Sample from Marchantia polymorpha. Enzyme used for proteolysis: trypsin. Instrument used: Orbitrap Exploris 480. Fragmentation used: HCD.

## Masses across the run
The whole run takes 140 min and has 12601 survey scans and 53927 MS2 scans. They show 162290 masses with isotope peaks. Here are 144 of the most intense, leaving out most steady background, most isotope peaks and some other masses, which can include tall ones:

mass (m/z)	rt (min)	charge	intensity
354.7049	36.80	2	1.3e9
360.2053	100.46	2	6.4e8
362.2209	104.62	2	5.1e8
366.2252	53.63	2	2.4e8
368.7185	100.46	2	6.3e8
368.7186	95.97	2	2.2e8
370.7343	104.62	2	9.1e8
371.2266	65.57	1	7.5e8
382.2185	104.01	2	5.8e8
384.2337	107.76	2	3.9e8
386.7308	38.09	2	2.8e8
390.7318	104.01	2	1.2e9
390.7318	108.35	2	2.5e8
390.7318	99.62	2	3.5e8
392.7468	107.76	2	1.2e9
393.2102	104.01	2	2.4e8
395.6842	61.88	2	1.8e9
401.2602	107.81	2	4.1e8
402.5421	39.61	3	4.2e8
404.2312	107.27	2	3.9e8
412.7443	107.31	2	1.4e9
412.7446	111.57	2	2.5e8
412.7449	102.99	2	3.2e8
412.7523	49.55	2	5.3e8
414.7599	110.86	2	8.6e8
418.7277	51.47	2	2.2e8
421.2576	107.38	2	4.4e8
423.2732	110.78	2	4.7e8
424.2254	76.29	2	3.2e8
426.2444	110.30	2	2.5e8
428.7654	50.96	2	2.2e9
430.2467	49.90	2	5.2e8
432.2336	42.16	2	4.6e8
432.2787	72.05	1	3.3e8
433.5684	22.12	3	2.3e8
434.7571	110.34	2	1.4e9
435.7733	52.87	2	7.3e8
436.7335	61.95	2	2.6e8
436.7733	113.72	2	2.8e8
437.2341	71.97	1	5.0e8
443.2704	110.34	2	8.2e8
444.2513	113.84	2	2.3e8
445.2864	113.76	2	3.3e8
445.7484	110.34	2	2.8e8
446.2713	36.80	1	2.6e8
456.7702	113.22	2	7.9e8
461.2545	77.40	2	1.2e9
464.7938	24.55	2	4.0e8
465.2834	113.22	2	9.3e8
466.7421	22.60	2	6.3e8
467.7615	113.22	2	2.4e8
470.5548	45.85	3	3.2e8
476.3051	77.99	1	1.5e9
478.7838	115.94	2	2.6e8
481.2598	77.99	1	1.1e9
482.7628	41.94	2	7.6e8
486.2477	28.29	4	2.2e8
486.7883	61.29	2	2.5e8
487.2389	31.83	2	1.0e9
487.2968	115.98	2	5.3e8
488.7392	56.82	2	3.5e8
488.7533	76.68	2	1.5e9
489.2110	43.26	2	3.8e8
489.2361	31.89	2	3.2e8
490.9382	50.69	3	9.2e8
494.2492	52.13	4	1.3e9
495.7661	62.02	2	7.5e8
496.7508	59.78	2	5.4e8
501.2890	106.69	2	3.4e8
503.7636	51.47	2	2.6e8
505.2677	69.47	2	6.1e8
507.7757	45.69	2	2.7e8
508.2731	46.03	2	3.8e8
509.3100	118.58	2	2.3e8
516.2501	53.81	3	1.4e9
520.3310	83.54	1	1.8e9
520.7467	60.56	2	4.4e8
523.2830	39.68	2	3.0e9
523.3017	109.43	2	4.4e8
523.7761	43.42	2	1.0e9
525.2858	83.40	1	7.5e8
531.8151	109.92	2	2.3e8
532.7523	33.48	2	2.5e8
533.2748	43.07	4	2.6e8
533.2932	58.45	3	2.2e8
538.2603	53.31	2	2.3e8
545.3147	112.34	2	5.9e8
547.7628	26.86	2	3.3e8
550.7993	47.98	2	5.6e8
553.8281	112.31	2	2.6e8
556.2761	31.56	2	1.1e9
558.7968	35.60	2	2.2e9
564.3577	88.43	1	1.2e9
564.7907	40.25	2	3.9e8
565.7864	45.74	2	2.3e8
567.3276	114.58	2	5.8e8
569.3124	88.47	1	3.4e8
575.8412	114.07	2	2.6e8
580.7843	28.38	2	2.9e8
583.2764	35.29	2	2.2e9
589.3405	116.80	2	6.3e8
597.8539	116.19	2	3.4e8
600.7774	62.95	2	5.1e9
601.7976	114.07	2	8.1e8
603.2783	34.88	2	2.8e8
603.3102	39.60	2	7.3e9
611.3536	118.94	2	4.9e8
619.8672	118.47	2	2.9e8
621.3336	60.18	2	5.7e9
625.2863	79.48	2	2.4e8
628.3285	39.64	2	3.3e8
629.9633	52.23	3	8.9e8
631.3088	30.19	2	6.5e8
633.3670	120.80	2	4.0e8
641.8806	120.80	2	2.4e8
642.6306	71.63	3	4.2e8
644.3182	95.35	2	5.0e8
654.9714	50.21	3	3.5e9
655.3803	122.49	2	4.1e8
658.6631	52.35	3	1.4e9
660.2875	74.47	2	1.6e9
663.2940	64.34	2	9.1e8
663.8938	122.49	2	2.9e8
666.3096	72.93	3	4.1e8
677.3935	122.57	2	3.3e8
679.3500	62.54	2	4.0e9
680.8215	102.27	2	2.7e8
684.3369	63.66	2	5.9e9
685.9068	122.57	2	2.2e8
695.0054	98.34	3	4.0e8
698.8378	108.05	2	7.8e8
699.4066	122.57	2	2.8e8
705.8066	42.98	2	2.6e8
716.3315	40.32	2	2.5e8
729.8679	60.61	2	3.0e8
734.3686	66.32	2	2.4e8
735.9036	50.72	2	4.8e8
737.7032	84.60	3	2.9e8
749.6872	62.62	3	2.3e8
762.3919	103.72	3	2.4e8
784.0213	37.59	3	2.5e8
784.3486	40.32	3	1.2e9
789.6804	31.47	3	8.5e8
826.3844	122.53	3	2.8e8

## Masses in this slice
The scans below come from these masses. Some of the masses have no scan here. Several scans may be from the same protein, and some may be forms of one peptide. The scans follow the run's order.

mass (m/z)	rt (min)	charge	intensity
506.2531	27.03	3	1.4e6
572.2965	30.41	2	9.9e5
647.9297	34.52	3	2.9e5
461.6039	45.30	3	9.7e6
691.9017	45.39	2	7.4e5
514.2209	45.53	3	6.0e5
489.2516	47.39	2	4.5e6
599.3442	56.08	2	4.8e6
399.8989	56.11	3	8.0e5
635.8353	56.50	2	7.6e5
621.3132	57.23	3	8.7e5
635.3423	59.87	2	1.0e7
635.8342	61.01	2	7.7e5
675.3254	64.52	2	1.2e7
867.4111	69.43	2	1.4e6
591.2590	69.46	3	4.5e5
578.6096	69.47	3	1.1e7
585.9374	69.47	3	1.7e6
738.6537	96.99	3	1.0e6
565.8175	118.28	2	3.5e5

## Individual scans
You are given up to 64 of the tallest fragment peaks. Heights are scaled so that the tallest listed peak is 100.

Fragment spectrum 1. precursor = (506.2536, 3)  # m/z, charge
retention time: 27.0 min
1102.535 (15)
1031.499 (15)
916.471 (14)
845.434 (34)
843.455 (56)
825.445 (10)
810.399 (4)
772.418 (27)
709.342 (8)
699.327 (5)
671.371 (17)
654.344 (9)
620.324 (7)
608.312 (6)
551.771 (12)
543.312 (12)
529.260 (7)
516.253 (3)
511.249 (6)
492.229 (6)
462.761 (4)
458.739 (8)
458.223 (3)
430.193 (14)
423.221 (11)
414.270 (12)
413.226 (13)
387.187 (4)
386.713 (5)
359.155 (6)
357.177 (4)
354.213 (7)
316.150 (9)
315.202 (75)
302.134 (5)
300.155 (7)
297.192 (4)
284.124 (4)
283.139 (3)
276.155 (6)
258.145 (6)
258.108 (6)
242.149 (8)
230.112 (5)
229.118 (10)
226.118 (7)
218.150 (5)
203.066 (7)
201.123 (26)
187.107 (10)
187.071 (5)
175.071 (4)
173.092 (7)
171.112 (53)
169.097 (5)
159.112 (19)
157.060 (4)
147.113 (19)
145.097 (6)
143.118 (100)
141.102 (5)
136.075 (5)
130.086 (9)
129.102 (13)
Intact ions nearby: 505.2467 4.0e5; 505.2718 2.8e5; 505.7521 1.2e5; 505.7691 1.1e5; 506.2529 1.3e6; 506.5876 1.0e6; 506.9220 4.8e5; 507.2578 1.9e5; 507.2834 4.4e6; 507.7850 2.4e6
Assignments:
y1: 147.113
y2: 276.155
y4: 492.229
y5: 620.324
y7: 845.434
y7++: 423.221
y8: 916.471
y8++: 458.739
y9: 1031.499
y9++: 516.253
y10: 1102.535
y10++: 551.771
y11++: 608.312
y13++: 709.342
b2: 187.107
b3: 302.134
y1-H2O: 129.102
y1-NH3: 130.086
y2-H2O: 258.145
y3-H2O: 387.187
b2-H2O: 169.097
b3-H2O: 284.124
a2: 159.112
ADA internal: 258.108
DIA internal: 300.155
SDI internal: 316.150
PQK internal: 354.213
PQKSEE internal: 699.327
Proposed peptide: VSDIADAPQKSEEK (99%)
Protein: RRM domain-containing protein (AXG93_203s1170, A0A176VK52)

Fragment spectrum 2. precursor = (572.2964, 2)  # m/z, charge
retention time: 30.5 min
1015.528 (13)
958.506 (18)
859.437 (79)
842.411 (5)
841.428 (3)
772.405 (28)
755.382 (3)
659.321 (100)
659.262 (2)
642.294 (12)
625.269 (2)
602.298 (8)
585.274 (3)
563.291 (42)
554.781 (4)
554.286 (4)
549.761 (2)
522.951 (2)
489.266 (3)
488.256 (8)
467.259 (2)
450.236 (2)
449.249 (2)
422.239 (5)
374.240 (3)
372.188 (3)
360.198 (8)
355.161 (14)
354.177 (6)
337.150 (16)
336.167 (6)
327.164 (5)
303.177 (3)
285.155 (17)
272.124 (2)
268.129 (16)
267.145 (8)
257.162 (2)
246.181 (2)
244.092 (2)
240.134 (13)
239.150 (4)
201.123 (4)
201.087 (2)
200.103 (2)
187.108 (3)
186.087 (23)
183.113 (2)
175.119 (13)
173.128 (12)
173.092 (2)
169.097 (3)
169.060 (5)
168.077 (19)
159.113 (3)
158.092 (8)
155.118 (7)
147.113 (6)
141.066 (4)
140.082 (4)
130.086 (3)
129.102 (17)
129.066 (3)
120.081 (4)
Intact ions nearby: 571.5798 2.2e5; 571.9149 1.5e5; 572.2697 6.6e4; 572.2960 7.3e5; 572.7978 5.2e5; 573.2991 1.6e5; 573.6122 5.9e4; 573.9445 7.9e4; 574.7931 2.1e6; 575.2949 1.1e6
Assignments:
y1: 175.119
y2: 303.177
y3: 360.198
y4: 488.256
y5: 602.298
y6: 659.321
y7: 772.405
y8: 859.437
y9: 958.506
y10: 1015.528
b2: 186.087
b3: 285.155
b4: 372.188
y5-NH3: 585.274
y6-NH3: 642.294
y7-NH3: 755.382
y8-NH3: 842.411
b2-H2O: 168.077
b2-NH3: 169.060
b3-H2O: 267.145
b3-NH3: 268.129
b4-H2O: 354.177
b4-NH3: 355.161
b5-H2O: 467.259
a2: 158.092
a3: 257.162
precursor-H2O++: 563.291
VS-CO internal: 159.113
VS-H2O internal: 169.097
SI-CO internal: 173.128
SI-H2O internal: 183.113
VS internal: 187.108
SI internal: 201.123
Proposed peptide: QGVSIGNQGQR (99%)
Protein: TRAF-type domain-containing protein (AXG93_517s1090, A0A176VLF5)

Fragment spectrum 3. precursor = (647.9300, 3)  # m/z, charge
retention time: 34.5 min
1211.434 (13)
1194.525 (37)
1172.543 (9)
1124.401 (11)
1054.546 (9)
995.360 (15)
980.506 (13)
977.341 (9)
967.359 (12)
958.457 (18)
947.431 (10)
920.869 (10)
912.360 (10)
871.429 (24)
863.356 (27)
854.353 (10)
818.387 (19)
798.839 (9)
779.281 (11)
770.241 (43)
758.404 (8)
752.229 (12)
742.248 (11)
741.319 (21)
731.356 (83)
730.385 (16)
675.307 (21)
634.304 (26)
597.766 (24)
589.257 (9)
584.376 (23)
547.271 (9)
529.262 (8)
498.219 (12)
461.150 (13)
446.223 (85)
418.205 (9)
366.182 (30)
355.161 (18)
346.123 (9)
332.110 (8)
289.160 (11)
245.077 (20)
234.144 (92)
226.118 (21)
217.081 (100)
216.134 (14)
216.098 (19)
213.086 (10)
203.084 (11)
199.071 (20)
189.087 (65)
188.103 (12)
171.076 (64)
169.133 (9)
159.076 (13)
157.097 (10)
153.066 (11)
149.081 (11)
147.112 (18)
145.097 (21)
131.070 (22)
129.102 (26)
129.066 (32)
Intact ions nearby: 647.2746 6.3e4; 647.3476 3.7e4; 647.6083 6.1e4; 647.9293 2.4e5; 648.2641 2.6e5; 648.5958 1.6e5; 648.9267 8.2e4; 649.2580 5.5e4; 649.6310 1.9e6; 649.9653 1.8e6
Assignments:
y1: 147.112
y2: 234.144
y4: 446.223
y5: 547.271
y6: 634.304
y7: 731.356
y7++: 366.182
y8: 818.387
y9: 947.431
y11: 1172.543
y14++: 741.319
y15++: 798.839
y16++: 863.356
y17++: 920.869
b2: 217.081
b3: 346.123
b4: 461.150
b7: 770.241
b9: 995.360
b10: 1124.401
b11: 1211.434
y1-H2O: 129.102
y2-H2O: 216.134
y5-H2O: 529.262
y16-H2O++: 854.353
y17-NH3++: 912.360
b2-H2O: 199.071
b7-H2O: 752.229
b9-H2O: 977.341
a2: 189.087
a7: 742.248
a9: 967.359
SA internal: 159.076
PD internal: 213.086
PQ internal: 226.118
DE internal: 245.077
EDS internal: 332.110
PQE internal: 355.161
PSTPD internal: 498.219
Proposed peptide: TDEDSAEPQESPSTPDSK and a sodium ion in place of a proton (+21.982 Da), position not fixed by the fragments (90%)
Protein: RRM domain-containing protein (AXG93_203s1170, A0A176VK52)

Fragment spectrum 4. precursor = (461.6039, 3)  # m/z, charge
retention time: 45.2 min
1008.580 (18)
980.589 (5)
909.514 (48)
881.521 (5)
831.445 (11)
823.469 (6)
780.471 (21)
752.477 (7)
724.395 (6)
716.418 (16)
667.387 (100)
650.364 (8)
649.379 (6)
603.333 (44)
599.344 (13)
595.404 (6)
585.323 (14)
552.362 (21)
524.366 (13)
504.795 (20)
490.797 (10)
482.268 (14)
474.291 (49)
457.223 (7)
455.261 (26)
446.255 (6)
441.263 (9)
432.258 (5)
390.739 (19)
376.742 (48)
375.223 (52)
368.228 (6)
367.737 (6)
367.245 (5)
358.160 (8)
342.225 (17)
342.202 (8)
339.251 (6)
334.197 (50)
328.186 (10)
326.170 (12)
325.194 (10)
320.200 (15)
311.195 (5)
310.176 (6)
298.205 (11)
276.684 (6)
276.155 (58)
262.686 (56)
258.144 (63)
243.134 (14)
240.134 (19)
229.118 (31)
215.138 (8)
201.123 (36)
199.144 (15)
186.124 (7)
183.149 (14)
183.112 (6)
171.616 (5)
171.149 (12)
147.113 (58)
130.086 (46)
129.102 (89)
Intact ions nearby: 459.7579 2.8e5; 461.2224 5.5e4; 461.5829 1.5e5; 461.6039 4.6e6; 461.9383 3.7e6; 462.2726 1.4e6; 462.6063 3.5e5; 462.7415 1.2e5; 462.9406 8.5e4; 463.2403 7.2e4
Assignments:
y1: 147.113
y2: 276.155
y3: 375.223
y4: 474.291
y5: 603.333
y6: 716.418
y7: 831.445
y10++: 599.344
b2: 186.124
b3: 342.225
b3++: 171.616
b5: 552.362
b5++: 276.684
b6: 667.387
b6++: 334.197
b7: 780.471
b7++: 390.739
b8: 909.514
b8++: 455.261
b9: 1008.580
b9++: 504.795
y1-H2O: 129.102
y1-NH3: 130.086
y2-H2O: 258.144
y5-H2O: 585.323
b3-NH3: 325.194
b6-H2O: 649.379
b6-NH3: 650.364
b8-H2O++: 446.255
a5: 524.366
a7: 752.477
a8: 881.521
a9: 980.589
VV-CO internal: 171.149
VV internal: 199.144
LD-CO internal: 201.123
LE-CO internal: 215.138
LD internal: 229.118
LE internal: 243.134
EVV-H2O internal: 310.176
PLD internal: 326.170
EVV internal: 328.186
LDL internal: 342.202
DLE internal: 358.160
RPL internal: 367.245
RPLD internal: 482.268
Proposed peptide: GKRPLDLEVVEK (99%)
Protein: RRM domain-containing protein (AXG93_203s1170, A0A176VK52)

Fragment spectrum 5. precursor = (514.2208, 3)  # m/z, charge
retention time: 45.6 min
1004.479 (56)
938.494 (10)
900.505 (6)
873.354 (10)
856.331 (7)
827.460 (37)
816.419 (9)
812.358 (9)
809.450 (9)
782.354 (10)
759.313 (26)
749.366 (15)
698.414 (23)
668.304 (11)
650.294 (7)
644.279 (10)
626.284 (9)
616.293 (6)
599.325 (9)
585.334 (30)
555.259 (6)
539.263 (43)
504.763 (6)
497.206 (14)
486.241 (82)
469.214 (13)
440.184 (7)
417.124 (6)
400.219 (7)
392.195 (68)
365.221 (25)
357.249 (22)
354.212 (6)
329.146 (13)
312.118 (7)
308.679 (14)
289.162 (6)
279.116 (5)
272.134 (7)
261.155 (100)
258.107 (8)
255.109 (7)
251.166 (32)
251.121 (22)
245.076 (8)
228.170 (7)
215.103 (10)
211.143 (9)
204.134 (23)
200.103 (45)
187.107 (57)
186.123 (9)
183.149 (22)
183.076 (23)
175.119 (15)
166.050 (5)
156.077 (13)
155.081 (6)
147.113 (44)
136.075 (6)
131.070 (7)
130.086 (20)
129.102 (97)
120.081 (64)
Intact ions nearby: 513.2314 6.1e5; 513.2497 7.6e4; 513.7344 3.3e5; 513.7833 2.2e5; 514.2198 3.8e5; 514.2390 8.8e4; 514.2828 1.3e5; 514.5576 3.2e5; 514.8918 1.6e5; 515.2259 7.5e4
Assignments:
y1: 147.113
y2: 204.134
y3: 261.155
y4: 392.195
y5: 539.263
y6: 668.304
y7: 782.354
b2: 228.170
b4: 400.219
b7: 759.313
b8: 873.354
y1-H2O: 129.102
y1-NH3: 130.086
y2-H2O: 186.123
y2-NH3: 187.107
y6-H2O: 650.294
y8-H2O++: 440.184
b2-NH3: 211.143
b8-NH3: 856.331
DE internal: 245.076
FM-CO internal: 251.121
FM internal: 279.116
GDDE internal: 417.124
immonium F: 120.081
Proposed peptide: KVGDDEDNEFMGGK (99%)
Protein: RRM domain-containing protein (AXG93_203s1170, A0A176VK52)

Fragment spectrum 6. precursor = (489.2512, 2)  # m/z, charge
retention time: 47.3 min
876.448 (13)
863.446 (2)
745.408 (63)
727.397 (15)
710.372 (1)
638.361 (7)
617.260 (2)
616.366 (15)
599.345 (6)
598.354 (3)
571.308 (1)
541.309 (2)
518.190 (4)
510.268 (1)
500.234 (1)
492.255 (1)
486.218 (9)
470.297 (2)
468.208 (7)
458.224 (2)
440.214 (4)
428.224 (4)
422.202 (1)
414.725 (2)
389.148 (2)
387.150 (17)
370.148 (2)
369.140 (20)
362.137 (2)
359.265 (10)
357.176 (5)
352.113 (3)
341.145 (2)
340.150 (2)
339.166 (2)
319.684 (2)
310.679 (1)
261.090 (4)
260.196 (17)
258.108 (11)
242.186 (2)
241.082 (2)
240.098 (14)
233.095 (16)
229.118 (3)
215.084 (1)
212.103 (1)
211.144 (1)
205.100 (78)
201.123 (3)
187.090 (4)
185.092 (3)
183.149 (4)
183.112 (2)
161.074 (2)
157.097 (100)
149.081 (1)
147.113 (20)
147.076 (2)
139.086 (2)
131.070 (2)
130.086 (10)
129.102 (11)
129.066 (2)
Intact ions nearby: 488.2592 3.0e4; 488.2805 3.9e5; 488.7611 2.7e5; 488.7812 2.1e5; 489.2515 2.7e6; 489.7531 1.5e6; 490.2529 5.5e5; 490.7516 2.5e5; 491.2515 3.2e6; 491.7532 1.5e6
Assignments:
y1: 147.113
y2: 260.196
y3: 359.265
y5: 616.366
y6: 745.408
y7: 876.448
b2: 233.095
b3: 362.137
y1-H2O: 129.102
y1-NH3: 130.086
y2-H2O: 242.186
y4-H2O: 470.297
y5-H2O: 598.354
y5-NH3: 599.345
y6-H2O: 727.397
b2-H2O: 215.084
a2: 205.100
EV-CO internal: 201.123
EV internal: 229.118
EQ-H2O internal: 240.098
EQ internal: 258.108
ME internal: 261.090
QEV-H2O internal: 339.166
QEV internal: 357.176
EQE-H2O internal: 369.140
EQE internal: 387.150
MEQ internal: 389.148
EQEV internal: 486.218
MEQE internal: 518.190
Proposed peptide: TMEQEVLK (99%)
Protein: TRAF-type domain-containing protein (AXG93_517s1090, A0A176VLF5)

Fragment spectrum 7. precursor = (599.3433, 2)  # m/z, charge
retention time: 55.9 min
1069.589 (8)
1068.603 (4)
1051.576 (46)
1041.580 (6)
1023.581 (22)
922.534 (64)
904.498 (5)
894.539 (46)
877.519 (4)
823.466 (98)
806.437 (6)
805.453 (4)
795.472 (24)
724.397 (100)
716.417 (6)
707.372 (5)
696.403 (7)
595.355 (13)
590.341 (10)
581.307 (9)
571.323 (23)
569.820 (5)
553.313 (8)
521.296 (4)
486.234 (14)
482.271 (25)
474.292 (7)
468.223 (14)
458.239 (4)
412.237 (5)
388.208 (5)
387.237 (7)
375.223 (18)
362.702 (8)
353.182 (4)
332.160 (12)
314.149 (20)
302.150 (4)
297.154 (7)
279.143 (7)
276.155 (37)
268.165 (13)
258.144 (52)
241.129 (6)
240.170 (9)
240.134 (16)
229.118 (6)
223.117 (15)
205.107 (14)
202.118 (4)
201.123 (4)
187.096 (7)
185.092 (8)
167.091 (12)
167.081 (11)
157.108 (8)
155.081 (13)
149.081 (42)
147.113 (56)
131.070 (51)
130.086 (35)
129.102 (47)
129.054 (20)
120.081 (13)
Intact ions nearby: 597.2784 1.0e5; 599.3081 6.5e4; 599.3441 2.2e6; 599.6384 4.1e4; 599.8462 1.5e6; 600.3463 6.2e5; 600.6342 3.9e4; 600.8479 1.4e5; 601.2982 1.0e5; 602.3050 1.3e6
Relative to scan 4, this peptide measures about 185.12 Da lighter. Shared peaks include that scan's y1, y2, y3, y4 and y6. Shifted by that mass, divided by the ion's charge: scan 4's b6 to 482.271 (b4 here), b7 to 595.355 (b5 here), b8 to 724.397 (b6 here), b8++ to 362.702 (b6++ here), b9 to 823.466 (b7 here).
Assignments:
y1: 147.113
y2: 276.155
y3: 375.223
y4: 474.292
y6: 716.417
y9: 1041.580
y9++: 521.296
b4: 482.271
b5: 595.355
b6: 724.397
b6++: 362.702
b7: 823.466
b7++: 412.237
b8: 922.534
b9: 1051.576
y1-H2O: 129.102
y1-NH3: 130.086
y2-H2O: 258.144
b6-NH3: 707.372
b7-H2O: 805.453
b7-NH3: 806.437
a6: 696.403
a7: 795.472
a8: 894.539
a9: 1023.581
precursor-H2O++: 590.341
LD-CO internal: 201.123
LD internal: 229.118
Proposed peptide: RPLDLEVVEK (99%)
Protein: RRM domain-containing protein (AXG93_203s1170, A0A176VK52)

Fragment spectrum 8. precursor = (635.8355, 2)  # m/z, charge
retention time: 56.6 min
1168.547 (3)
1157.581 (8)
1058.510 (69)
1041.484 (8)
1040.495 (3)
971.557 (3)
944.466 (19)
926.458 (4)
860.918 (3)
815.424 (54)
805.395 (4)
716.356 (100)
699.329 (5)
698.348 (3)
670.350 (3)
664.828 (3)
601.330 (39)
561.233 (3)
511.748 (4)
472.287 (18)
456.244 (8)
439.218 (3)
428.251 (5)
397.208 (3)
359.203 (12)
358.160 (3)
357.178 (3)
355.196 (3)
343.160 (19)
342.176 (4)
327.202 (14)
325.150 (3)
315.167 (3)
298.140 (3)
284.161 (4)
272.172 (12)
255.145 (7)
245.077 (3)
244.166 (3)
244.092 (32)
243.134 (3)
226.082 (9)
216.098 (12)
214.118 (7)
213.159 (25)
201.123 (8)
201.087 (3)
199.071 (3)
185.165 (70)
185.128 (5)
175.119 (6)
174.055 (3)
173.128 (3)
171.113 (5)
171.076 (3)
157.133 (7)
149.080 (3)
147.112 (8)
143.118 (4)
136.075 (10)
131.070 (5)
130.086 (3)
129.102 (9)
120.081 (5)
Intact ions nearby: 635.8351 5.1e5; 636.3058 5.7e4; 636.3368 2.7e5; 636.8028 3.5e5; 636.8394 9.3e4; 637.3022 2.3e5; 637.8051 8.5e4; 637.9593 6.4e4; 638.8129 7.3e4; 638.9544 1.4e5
Assignments:
y1: 175.119
y2: 272.172
y3: 359.203
y4: 472.287
y5: 601.330
y6: 716.356
y7: 815.424
y8: 944.466
y9: 1058.510
y10: 1157.581
b2: 213.159
b3: 327.202
b4: 456.244
y2-NH3: 255.145
y3-NH3: 342.176
y6-H2O: 698.348
y6-NH3: 699.329
y8-H2O: 926.458
y9-H2O: 1040.495
y9-NH3: 1041.484
b4-NH3: 439.218
a2: 185.165
a4: 428.251
LS-CO internal: 173.128
LS internal: 201.123
VN internal: 214.118
NE-CO internal: 216.098
NE-H2O internal: 226.082
EL internal: 243.134
NE internal: 244.092
N(+0.98)E internal: 245.077
VNE-H2O internal: 325.150
VNE internal: 343.160
N(+0.98)EL internal: 358.160
Proposed peptide: LVNEVN(+0.98)ELSPR (99%)
Protein: RRM domain-containing protein (AXG93_203s1170, A0A176VK52)

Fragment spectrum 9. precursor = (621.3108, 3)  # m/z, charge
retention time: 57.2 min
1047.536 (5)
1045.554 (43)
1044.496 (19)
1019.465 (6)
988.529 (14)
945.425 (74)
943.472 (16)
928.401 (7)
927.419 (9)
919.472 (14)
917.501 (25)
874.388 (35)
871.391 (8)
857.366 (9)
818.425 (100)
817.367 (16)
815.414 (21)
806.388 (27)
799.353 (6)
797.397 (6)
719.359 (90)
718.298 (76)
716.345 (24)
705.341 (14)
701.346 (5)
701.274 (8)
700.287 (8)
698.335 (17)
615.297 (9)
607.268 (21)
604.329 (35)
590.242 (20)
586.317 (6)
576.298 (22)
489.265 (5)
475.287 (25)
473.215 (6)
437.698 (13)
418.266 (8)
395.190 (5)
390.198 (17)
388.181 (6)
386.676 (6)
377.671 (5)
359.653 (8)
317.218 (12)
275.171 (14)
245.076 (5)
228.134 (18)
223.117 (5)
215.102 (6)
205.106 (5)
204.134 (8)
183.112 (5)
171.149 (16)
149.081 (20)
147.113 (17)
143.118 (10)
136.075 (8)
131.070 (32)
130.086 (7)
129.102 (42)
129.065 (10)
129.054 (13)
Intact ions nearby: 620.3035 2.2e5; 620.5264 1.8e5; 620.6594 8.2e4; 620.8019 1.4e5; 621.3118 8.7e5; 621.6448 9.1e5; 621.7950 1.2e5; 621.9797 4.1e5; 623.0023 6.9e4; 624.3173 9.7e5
Assignments:
y1: 147.113
y3: 317.218
y4: 418.266
y5: 475.287
y6: 604.329
y7: 719.359
y8: 818.425
y10: 988.529
y11: 1045.554
b4: 388.181
b6: 590.242
b7: 718.298
b7++: 359.653
b8: 817.367
b9: 874.388
b9++: 437.698
b10: 945.425
b10++: 473.215
b11: 1044.496
y1-H2O: 129.102
y1-NH3: 130.086
y6-H2O: 586.317
y7-H2O: 701.346
b7-H2O: 700.287
b7-NH3: 701.274
b8-H2O: 799.353
b9-NH3: 857.366
b10-H2O: 927.419
b10-NH3: 928.401
GA internal: 129.065
VD internal: 215.102
QV internal: 228.134
DE internal: 245.076
Proposed peptide: KSGDSDQVGAVVDEGTGLK (99%)
Protein: RRM domain-containing protein (AXG93_203s1170, A0A176VK52)

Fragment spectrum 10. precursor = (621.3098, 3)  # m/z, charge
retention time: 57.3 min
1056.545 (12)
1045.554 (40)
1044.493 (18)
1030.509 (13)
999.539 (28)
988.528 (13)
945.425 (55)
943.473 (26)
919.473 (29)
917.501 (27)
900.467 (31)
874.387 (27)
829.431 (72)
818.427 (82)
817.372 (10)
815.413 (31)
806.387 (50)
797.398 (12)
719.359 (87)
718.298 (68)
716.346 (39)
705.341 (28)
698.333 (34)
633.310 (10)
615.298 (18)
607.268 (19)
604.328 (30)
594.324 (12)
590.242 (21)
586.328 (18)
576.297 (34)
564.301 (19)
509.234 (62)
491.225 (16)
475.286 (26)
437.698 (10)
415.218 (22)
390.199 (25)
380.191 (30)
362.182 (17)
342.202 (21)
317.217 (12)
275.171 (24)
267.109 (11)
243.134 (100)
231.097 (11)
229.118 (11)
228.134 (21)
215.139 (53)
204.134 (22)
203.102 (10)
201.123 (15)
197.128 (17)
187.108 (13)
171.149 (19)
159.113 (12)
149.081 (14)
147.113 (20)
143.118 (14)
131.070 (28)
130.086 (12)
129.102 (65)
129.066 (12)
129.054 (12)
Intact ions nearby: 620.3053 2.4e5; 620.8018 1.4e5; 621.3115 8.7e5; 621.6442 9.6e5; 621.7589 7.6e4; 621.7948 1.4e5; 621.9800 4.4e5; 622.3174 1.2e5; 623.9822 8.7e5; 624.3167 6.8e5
The same precursor as scan 9 and at about the same time. Shared peaks include that scan's y1, y3, y5, y6, y7, y8, y10 and y11.
Assignments:
y1: 147.113
y3: 317.217
y3++: 159.113
y5: 475.286
y6: 604.328
y7: 719.359
y8: 818.427
y10: 988.528
y11: 1045.554
b6: 590.242
b7: 718.298
b8: 817.372
b9: 874.387
b9++: 437.698
b10: 945.425
b11: 1044.493
y1-H2O: 129.102
y1-NH3: 130.086
y4-NH3++: 201.123
y9-NH3: 900.467
y12-NH3++: 564.301
precursor-H2O+++: 615.298
VGA internal: 228.134
Proposed peptide: KSGDSDQVGAVVDEGTGLK (98%)
Protein: RRM domain-containing protein (AXG93_203s1170, A0A176VK52)

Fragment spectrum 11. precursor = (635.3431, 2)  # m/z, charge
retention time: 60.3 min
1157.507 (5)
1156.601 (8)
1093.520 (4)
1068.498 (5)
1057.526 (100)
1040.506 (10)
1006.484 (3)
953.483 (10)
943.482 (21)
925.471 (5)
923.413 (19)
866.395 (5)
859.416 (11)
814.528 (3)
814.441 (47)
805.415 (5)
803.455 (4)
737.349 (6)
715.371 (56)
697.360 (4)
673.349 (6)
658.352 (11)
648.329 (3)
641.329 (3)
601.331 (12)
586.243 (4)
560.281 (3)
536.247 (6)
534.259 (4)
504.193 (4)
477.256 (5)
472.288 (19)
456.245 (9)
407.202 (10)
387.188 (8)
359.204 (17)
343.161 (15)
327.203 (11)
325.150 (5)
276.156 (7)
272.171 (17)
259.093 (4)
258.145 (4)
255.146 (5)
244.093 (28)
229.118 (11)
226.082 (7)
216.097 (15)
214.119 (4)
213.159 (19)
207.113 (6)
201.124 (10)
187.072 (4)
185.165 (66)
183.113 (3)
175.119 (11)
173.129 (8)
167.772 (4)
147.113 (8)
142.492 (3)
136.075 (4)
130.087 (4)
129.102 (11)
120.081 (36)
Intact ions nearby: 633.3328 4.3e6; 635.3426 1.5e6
Against scan 8, this peptide measures about 0.98 Da lighter. Shared peaks include that scan's b2, b3, b4, y1, y2, y3, y4 and y5. Moved by the same mass: scan 8's y6 to 715.371, y7 to 814.441, y8 to 943.482, y9 to 1057.526, y10 to 1156.601.
Assignments:
y1: 175.119
y2: 272.171
y3: 359.204
y4: 472.288
y5: 601.331
y6: 715.371
y7: 814.441
y8: 943.482
y9: 1057.526
y10: 1156.601
b2: 213.159
b3: 327.203
b4: 456.245
y2-NH3: 255.146
y6-H2O: 697.360
y8-H2O: 925.471
y9-NH3: 1040.506
a2: 185.165
LS-CO internal: 173.129
LS-H2O internal: 183.113
LS internal: 201.124
VN internal: 214.119
NE-CO internal: 216.097
NE-H2O internal: 226.082
EV internal: 229.118
NE internal: 244.093
VNE-H2O internal: 325.150
VNE internal: 343.161
Proposed peptide: LVNEVNELSPR (99%)
Protein: RRM domain-containing protein (AXG93_203s1170, A0A176VK52)

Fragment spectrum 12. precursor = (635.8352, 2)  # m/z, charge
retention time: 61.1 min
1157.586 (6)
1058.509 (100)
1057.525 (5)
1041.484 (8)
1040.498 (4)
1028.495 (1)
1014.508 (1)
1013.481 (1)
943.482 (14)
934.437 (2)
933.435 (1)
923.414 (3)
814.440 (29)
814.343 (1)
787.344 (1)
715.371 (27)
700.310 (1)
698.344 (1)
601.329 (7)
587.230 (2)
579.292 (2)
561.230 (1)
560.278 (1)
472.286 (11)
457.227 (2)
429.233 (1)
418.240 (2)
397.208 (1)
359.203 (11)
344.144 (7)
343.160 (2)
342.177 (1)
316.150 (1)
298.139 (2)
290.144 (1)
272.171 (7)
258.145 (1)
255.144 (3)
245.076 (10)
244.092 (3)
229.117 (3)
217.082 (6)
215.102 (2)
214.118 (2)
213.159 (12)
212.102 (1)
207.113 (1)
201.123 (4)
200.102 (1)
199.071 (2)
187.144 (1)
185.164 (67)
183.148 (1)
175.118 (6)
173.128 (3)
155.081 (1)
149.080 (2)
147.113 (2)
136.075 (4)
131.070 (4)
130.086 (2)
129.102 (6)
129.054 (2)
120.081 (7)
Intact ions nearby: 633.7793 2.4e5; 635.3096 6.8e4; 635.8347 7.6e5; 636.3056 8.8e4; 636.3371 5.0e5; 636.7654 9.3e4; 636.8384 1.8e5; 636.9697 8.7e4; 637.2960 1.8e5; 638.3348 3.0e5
The same precursor as scan 8, but 4 min later. A modification may sit on another residue here, which would move the fragments between the two sites. The peaks in common include scan 8's b2, y1, y2, y3, y4, y5, y9 and y10.
Assignments:
y1: 175.118
y2: 272.171
y3: 359.203
y4: 472.286
y5: 601.329
y6: 715.371
y7: 814.440
y8: 943.482
y9: 1058.509
y10: 1157.586
y10++: 579.292
b2: 213.159
b4: 457.227
y2-NH3: 255.144
y3-NH3: 342.177
y6-NH3: 698.344
y9-H2O: 1040.498
y9-NH3: 1041.484
a2: 185.164
a4: 429.233
LS-CO internal: 173.128
LS internal: 201.123
VN internal: 214.118
VN(+0.98) internal: 215.102
N(+0.98)E-CO internal: 217.082
EV internal: 229.117
NE internal: 244.092
N(+0.98)E internal: 245.076
EVN internal: 343.160
VN(+0.98)E internal: 344.144
Proposed peptide: LVN(+0.98)EVNELSPR (99%)
Protein: RRM domain-containing protein (AXG93_203s1170, A0A176VK52)

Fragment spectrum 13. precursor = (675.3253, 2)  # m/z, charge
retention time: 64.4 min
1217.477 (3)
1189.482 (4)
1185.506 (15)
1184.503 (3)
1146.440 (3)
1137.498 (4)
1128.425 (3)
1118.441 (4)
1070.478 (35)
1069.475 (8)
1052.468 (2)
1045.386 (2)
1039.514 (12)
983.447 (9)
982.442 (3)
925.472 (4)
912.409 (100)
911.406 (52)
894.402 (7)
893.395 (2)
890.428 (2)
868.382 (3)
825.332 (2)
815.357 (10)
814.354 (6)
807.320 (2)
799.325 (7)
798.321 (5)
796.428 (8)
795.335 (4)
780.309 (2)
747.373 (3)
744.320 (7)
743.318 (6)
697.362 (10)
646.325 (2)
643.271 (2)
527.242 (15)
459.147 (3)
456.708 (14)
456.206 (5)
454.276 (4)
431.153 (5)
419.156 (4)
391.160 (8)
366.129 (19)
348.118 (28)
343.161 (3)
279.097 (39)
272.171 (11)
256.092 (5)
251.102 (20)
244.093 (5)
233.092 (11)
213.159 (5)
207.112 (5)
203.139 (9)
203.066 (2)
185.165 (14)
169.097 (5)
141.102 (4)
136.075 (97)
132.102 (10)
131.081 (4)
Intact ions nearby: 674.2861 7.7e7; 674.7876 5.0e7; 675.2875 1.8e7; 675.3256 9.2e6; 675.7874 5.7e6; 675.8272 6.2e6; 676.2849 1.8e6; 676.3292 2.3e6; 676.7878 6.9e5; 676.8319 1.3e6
Against scan 11, this peptide measures about 79.96 Da heavier. Shared peaks include that scan's b2 and y2. Shifted by that mass: that scan's y6 to 795.335, y7 to 894.402, y9 to 1137.498.
Assignments:
y2: 272.171
y6: 795.335
y7: 894.402
y9: 1137.498
b2: 213.159
y4-H3PO4: 454.276
y6-H3PO4: 697.362
y7-H3PO4: 796.428
y8-H3PO4: 925.472
y9-H3PO4: 1039.514
a2: 185.165
Proposed peptide: LVNEVNELS(+79.97)PR (85%); or none of these (15%)
Protein: RRM domain-containing protein (AXG93_203s1170, A0A176VK52)

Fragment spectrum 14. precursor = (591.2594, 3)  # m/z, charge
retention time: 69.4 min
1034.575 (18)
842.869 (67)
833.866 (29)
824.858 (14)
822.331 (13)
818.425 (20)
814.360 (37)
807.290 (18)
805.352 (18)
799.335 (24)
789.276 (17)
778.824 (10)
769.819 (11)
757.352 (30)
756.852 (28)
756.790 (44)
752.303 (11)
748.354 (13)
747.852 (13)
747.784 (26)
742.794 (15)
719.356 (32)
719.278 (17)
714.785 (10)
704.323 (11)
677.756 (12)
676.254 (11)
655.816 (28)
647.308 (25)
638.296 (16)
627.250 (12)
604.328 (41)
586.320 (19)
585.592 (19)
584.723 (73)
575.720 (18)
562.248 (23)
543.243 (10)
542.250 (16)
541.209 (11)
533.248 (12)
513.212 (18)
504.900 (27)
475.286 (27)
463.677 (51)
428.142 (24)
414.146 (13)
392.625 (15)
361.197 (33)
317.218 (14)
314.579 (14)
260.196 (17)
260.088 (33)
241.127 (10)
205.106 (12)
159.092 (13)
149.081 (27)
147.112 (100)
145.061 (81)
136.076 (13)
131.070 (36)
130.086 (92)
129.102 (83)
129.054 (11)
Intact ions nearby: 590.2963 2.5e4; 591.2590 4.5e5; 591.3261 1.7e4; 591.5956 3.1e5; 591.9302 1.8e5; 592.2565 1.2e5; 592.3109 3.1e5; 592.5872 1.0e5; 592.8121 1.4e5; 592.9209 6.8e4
Assignments: nothing assigned
Proposed peptide: no peptide assigned

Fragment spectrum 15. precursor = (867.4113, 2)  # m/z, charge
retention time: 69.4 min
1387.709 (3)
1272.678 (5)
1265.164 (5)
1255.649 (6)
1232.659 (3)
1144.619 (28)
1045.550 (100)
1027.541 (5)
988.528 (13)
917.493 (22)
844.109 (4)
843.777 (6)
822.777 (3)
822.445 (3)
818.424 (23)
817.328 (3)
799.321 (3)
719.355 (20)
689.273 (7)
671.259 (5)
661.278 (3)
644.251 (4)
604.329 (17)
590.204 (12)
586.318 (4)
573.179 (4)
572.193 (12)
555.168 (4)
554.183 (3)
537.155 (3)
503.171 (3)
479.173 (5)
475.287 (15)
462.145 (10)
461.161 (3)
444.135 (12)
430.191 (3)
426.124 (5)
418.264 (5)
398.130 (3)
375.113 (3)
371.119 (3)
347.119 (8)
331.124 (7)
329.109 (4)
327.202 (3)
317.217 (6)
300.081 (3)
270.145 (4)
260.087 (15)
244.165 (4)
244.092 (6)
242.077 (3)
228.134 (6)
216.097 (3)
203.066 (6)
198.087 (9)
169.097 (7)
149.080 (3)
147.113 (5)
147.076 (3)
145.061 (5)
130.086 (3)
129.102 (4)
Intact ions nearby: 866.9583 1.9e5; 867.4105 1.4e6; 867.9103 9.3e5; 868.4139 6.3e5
Relative to scan 10, this peptide measures about 128.10 Da lighter. Shared peaks include that scan's y1, y3, y5, y6, y7, y8, y10 and y11. Shifted by that mass: that scan's b6 to 462.145 (b5 here), b7 to 590.204 (b6 here), b8 to 689.273 (b7 here), b10 to 817.328 (b9 here).
Assignments:
y1: 147.113
y3: 317.217
y4: 418.264
y5: 475.287
y6: 604.329
y7: 719.355
y8: 818.424
y9: 917.493
y10: 988.528
y11: 1045.550
y12: 1144.619
y13: 1272.678
y14: 1387.709
b2: 145.061
b3: 260.087
b4: 347.119
b5: 462.145
b6: 590.204
b7: 689.273
b9: 817.328
y1-H2O: 129.102
y1-NH3: 130.086
y6-H2O: 586.318
y11-H2O: 1027.541
y13-NH3: 1255.649
b3-H2O: 242.077
b4-H2O: 329.109
b5-H2O: 444.135
b6-H2O: 572.193
b6-NH3: 573.179
b7-H2O: 671.259
b9-H2O: 799.321
a7: 661.278
GTG-H2O internal: 198.087
DS internal: 203.066
GTG internal: 216.097
QV internal: 228.134
DQ internal: 244.092
VGAV internal: 327.202
SDQ internal: 331.124
GDSD internal: 375.113
SDQV internal: 430.191
Proposed peptide: SGDSDQVGAVVDEGTGLK (99%)
Protein: RRM domain-containing protein (AXG93_203s1170, A0A176VK52)

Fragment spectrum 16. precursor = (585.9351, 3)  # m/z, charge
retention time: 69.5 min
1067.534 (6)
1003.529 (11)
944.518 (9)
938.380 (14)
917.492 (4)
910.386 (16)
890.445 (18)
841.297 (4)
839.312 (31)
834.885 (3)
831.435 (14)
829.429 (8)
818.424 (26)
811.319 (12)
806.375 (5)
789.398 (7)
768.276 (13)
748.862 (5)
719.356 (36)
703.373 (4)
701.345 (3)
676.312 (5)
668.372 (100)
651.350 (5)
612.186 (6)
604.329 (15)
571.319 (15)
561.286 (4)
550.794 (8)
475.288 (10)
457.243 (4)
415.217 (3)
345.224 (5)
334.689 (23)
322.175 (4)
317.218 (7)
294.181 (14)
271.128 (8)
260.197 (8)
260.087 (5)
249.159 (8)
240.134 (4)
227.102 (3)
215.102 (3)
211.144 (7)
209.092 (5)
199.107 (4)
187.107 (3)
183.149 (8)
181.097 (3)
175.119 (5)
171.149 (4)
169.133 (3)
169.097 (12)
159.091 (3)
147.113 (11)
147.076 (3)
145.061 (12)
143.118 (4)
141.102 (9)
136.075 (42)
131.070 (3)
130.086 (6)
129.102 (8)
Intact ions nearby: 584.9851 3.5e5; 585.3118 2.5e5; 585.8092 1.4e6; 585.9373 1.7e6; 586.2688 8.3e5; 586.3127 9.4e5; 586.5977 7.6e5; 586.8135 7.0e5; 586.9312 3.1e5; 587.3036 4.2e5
Against scan 15, this peptide measures about 21.98 Da heavier. Recurring here: scan 15's b3, y1, y3, y5, y6, y7, y8 and y9. Shifted by that mass: scan 15's b6 to 612.186, b9 to 839.312.
Assignments:
y1: 147.113
y2: 260.197
y3: 317.218
y5: 475.288
y6: 604.329
y7: 719.356
y8: 818.424
y9: 917.492
y15++: 748.862
y16++: 806.375
y17++: 834.885
b2: 145.061
b3: 260.087
b6: 612.186
b8: 768.276
b9: 839.312
b10: 938.380
y1-H2O: 129.102
y1-NH3: 130.086
y7-H2O: 701.345
a9: 811.319
a10: 910.386
Proposed peptide: SGDSDQVGAVVDEGTGLK + a sodium ion in place of a proton (+21.982 Da) (site open) (90%)
Protein: RRM domain-containing protein (AXG93_203s1170, A0A176VK52)

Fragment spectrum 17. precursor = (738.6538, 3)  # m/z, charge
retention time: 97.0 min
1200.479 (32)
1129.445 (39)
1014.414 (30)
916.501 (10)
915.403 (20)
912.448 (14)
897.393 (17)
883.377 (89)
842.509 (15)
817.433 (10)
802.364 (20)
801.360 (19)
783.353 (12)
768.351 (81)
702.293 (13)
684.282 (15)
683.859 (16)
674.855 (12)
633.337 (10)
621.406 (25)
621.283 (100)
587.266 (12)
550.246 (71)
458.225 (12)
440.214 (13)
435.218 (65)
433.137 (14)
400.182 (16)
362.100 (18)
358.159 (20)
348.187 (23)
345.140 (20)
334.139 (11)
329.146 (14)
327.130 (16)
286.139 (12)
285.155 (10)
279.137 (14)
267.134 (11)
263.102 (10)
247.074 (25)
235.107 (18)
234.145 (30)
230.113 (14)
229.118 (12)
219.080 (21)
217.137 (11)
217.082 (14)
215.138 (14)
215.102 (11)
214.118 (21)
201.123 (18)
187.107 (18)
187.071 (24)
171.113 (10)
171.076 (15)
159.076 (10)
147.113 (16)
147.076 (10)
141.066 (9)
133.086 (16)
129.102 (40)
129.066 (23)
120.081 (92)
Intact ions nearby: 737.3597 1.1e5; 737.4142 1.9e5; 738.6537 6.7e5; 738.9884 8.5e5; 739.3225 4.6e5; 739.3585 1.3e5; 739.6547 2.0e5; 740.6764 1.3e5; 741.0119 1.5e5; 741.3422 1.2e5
Assignments:
y1: 147.113
y2: 234.145
y3: 348.187
y4: 435.218
y5: 550.246
y6: 621.283
y7: 768.351
y8: 883.377
y9: 1014.414
y10: 1129.445
y11: 1200.479
b2: 129.066
b3: 230.113
b4: 345.140
b5: 458.225
b6: 587.266
b7: 702.293
b8: 801.360
b10: 915.403
y1-H2O: 129.102
b4-H2O: 327.130
b5-H2O: 440.214
b7-H2O: 684.282
b8-H2O: 783.353
b10-H2O: 897.393
AD-CO internal: 159.076
VA internal: 171.113
AD internal: 187.071
DV-CO internal: 187.107
DL-CO internal: 201.123
VGG internal: 214.118
DV internal: 215.102
TD internal: 217.082
DM-CO internal: 219.080
DL internal: 229.118
DF-CO internal: 235.107
DM internal: 247.074
DF internal: 263.102
GGVA internal: 285.155
VAD internal: 286.139
DVGG internal: 329.146
DFA internal: 334.139
DLE internal: 358.159
DMD internal: 362.100
ADMD internal: 433.137
immonium F: 120.081
Proposed peptide: GATDLEDVGGVADMDFADSNSK (99%)
Protein: RRM domain-containing protein (AXG93_203s1170, A0A176VK52)

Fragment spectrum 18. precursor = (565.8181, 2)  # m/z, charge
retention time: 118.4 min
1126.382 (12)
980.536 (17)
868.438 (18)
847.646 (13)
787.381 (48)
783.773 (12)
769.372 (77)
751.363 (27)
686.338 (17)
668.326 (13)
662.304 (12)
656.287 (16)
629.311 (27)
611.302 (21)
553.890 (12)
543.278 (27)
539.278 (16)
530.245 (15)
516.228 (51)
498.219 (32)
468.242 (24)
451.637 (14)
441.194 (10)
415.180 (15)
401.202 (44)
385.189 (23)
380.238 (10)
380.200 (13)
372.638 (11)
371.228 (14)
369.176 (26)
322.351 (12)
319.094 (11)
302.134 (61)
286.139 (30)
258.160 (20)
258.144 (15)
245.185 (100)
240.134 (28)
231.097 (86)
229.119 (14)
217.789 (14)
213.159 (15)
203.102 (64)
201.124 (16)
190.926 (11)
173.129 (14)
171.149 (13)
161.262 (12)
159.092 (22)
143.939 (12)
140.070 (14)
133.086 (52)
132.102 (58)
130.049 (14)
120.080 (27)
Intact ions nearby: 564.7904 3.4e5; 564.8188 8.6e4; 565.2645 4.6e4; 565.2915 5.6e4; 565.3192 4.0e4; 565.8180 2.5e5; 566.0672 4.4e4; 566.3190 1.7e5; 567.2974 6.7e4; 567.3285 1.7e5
Assignments:
y1: 132.102
y2: 245.185
b2: 231.097
b3: 302.134
b4: 401.202
b5: 516.228
b6: 629.311
b7: 686.338
b8: 787.381
b5-H2O: 498.219
b6-H2O: 611.302
b7-H2O: 668.326
b8-H2O: 769.372
b9-H2O: 868.438
a2: 203.102
TV-CO internal: 173.129
TV internal: 201.124
VL internal: 213.159
DI internal: 229.119
GTV-H2O internal: 240.134
GTV internal: 258.144
AVD internal: 286.139
IGTV internal: 371.228
EAVD internal: 415.180
Proposed peptide: TEAVDIGTVLL (99%)
Protein: TRAF-type domain-containing protein (AXG93_517s1090, A0A176VLF5)

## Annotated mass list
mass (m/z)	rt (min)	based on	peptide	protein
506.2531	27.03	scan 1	VSDIADAPQKSEEK	RRM domain-containing protein (A0A176VK52)
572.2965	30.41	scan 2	QGVSIGNQGQR	TRAF-type domain-containing protein (A0A176VLF5)
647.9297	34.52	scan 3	TDEDSAEPQESPSTPDSK + a sodium ion in place of a proton (+21.982 Da) (site open)	RRM domain-containing protein (A0A176VK52)
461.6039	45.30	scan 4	GKRPLDLEVVEK	RRM domain-containing protein (A0A176VK52)
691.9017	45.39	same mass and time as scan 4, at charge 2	GKRPLDLEVVEK	RRM domain-containing protein (A0A176VK52)
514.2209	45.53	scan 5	KVGDDEDNEFMGGK	RRM domain-containing protein (A0A176VK52)
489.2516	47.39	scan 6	TMEQEVLK	TRAF-type domain-containing protein (A0A176VLF5)
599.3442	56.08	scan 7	RPLDLEVVEK	RRM domain-containing protein (A0A176VK52)
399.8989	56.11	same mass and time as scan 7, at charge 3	RPLDLEVVEK	RRM domain-containing protein (A0A176VK52)
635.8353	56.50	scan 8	LVNEVN(+0.98)ELSPR	RRM domain-containing protein (A0A176VK52)
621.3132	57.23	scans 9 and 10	KSGDSDQVGAVVDEGTGLK	RRM domain-containing protein (A0A176VK52)
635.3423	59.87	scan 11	LVNEVNELSPR	RRM domain-containing protein (A0A176VK52)
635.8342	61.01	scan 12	LVN(+0.98)EVNELSPR	RRM domain-containing protein (A0A176VK52)
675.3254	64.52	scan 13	LVNEVNELS(+79.97)PR	RRM domain-containing protein (A0A176VK52)
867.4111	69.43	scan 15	SGDSDQVGAVVDEGTGLK	RRM domain-containing protein (A0A176VK52)
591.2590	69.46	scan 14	no label	-
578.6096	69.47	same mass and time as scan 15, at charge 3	SGDSDQVGAVVDEGTGLK	RRM domain-containing protein (A0A176VK52)
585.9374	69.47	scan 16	SGDSDQVGAVVDEGTGLK + a sodium ion in place of a proton (+21.982 Da) (site open)	RRM domain-containing protein (A0A176VK52)
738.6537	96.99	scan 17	GATDLEDVGGVADMDFADSNSK	RRM domain-containing protein (A0A176VK52)
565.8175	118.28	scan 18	TEAVDIGTVLL	TRAF-type domain-containing protein (A0A176VLF5)

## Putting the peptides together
- Scans 1, 3, 4, 5, 7, 8, 9, 10, 11, 12, 13, 15, 16 and 17: 9 peptides of RRM domain-containing protein (AXG93_203s1170, A0A176VK52). These scans cover residues 220-237, 244-274, 281-305, 331-352 and 356-369 of its 697 residues.
- Scans 2, 6 and 18: 3 peptides of TRAF-type domain-containing protein (AXG93_517s1090, A0A176VLF5). These scans cover residues 326-336, 350-360 and 371-378 of its 418 residues.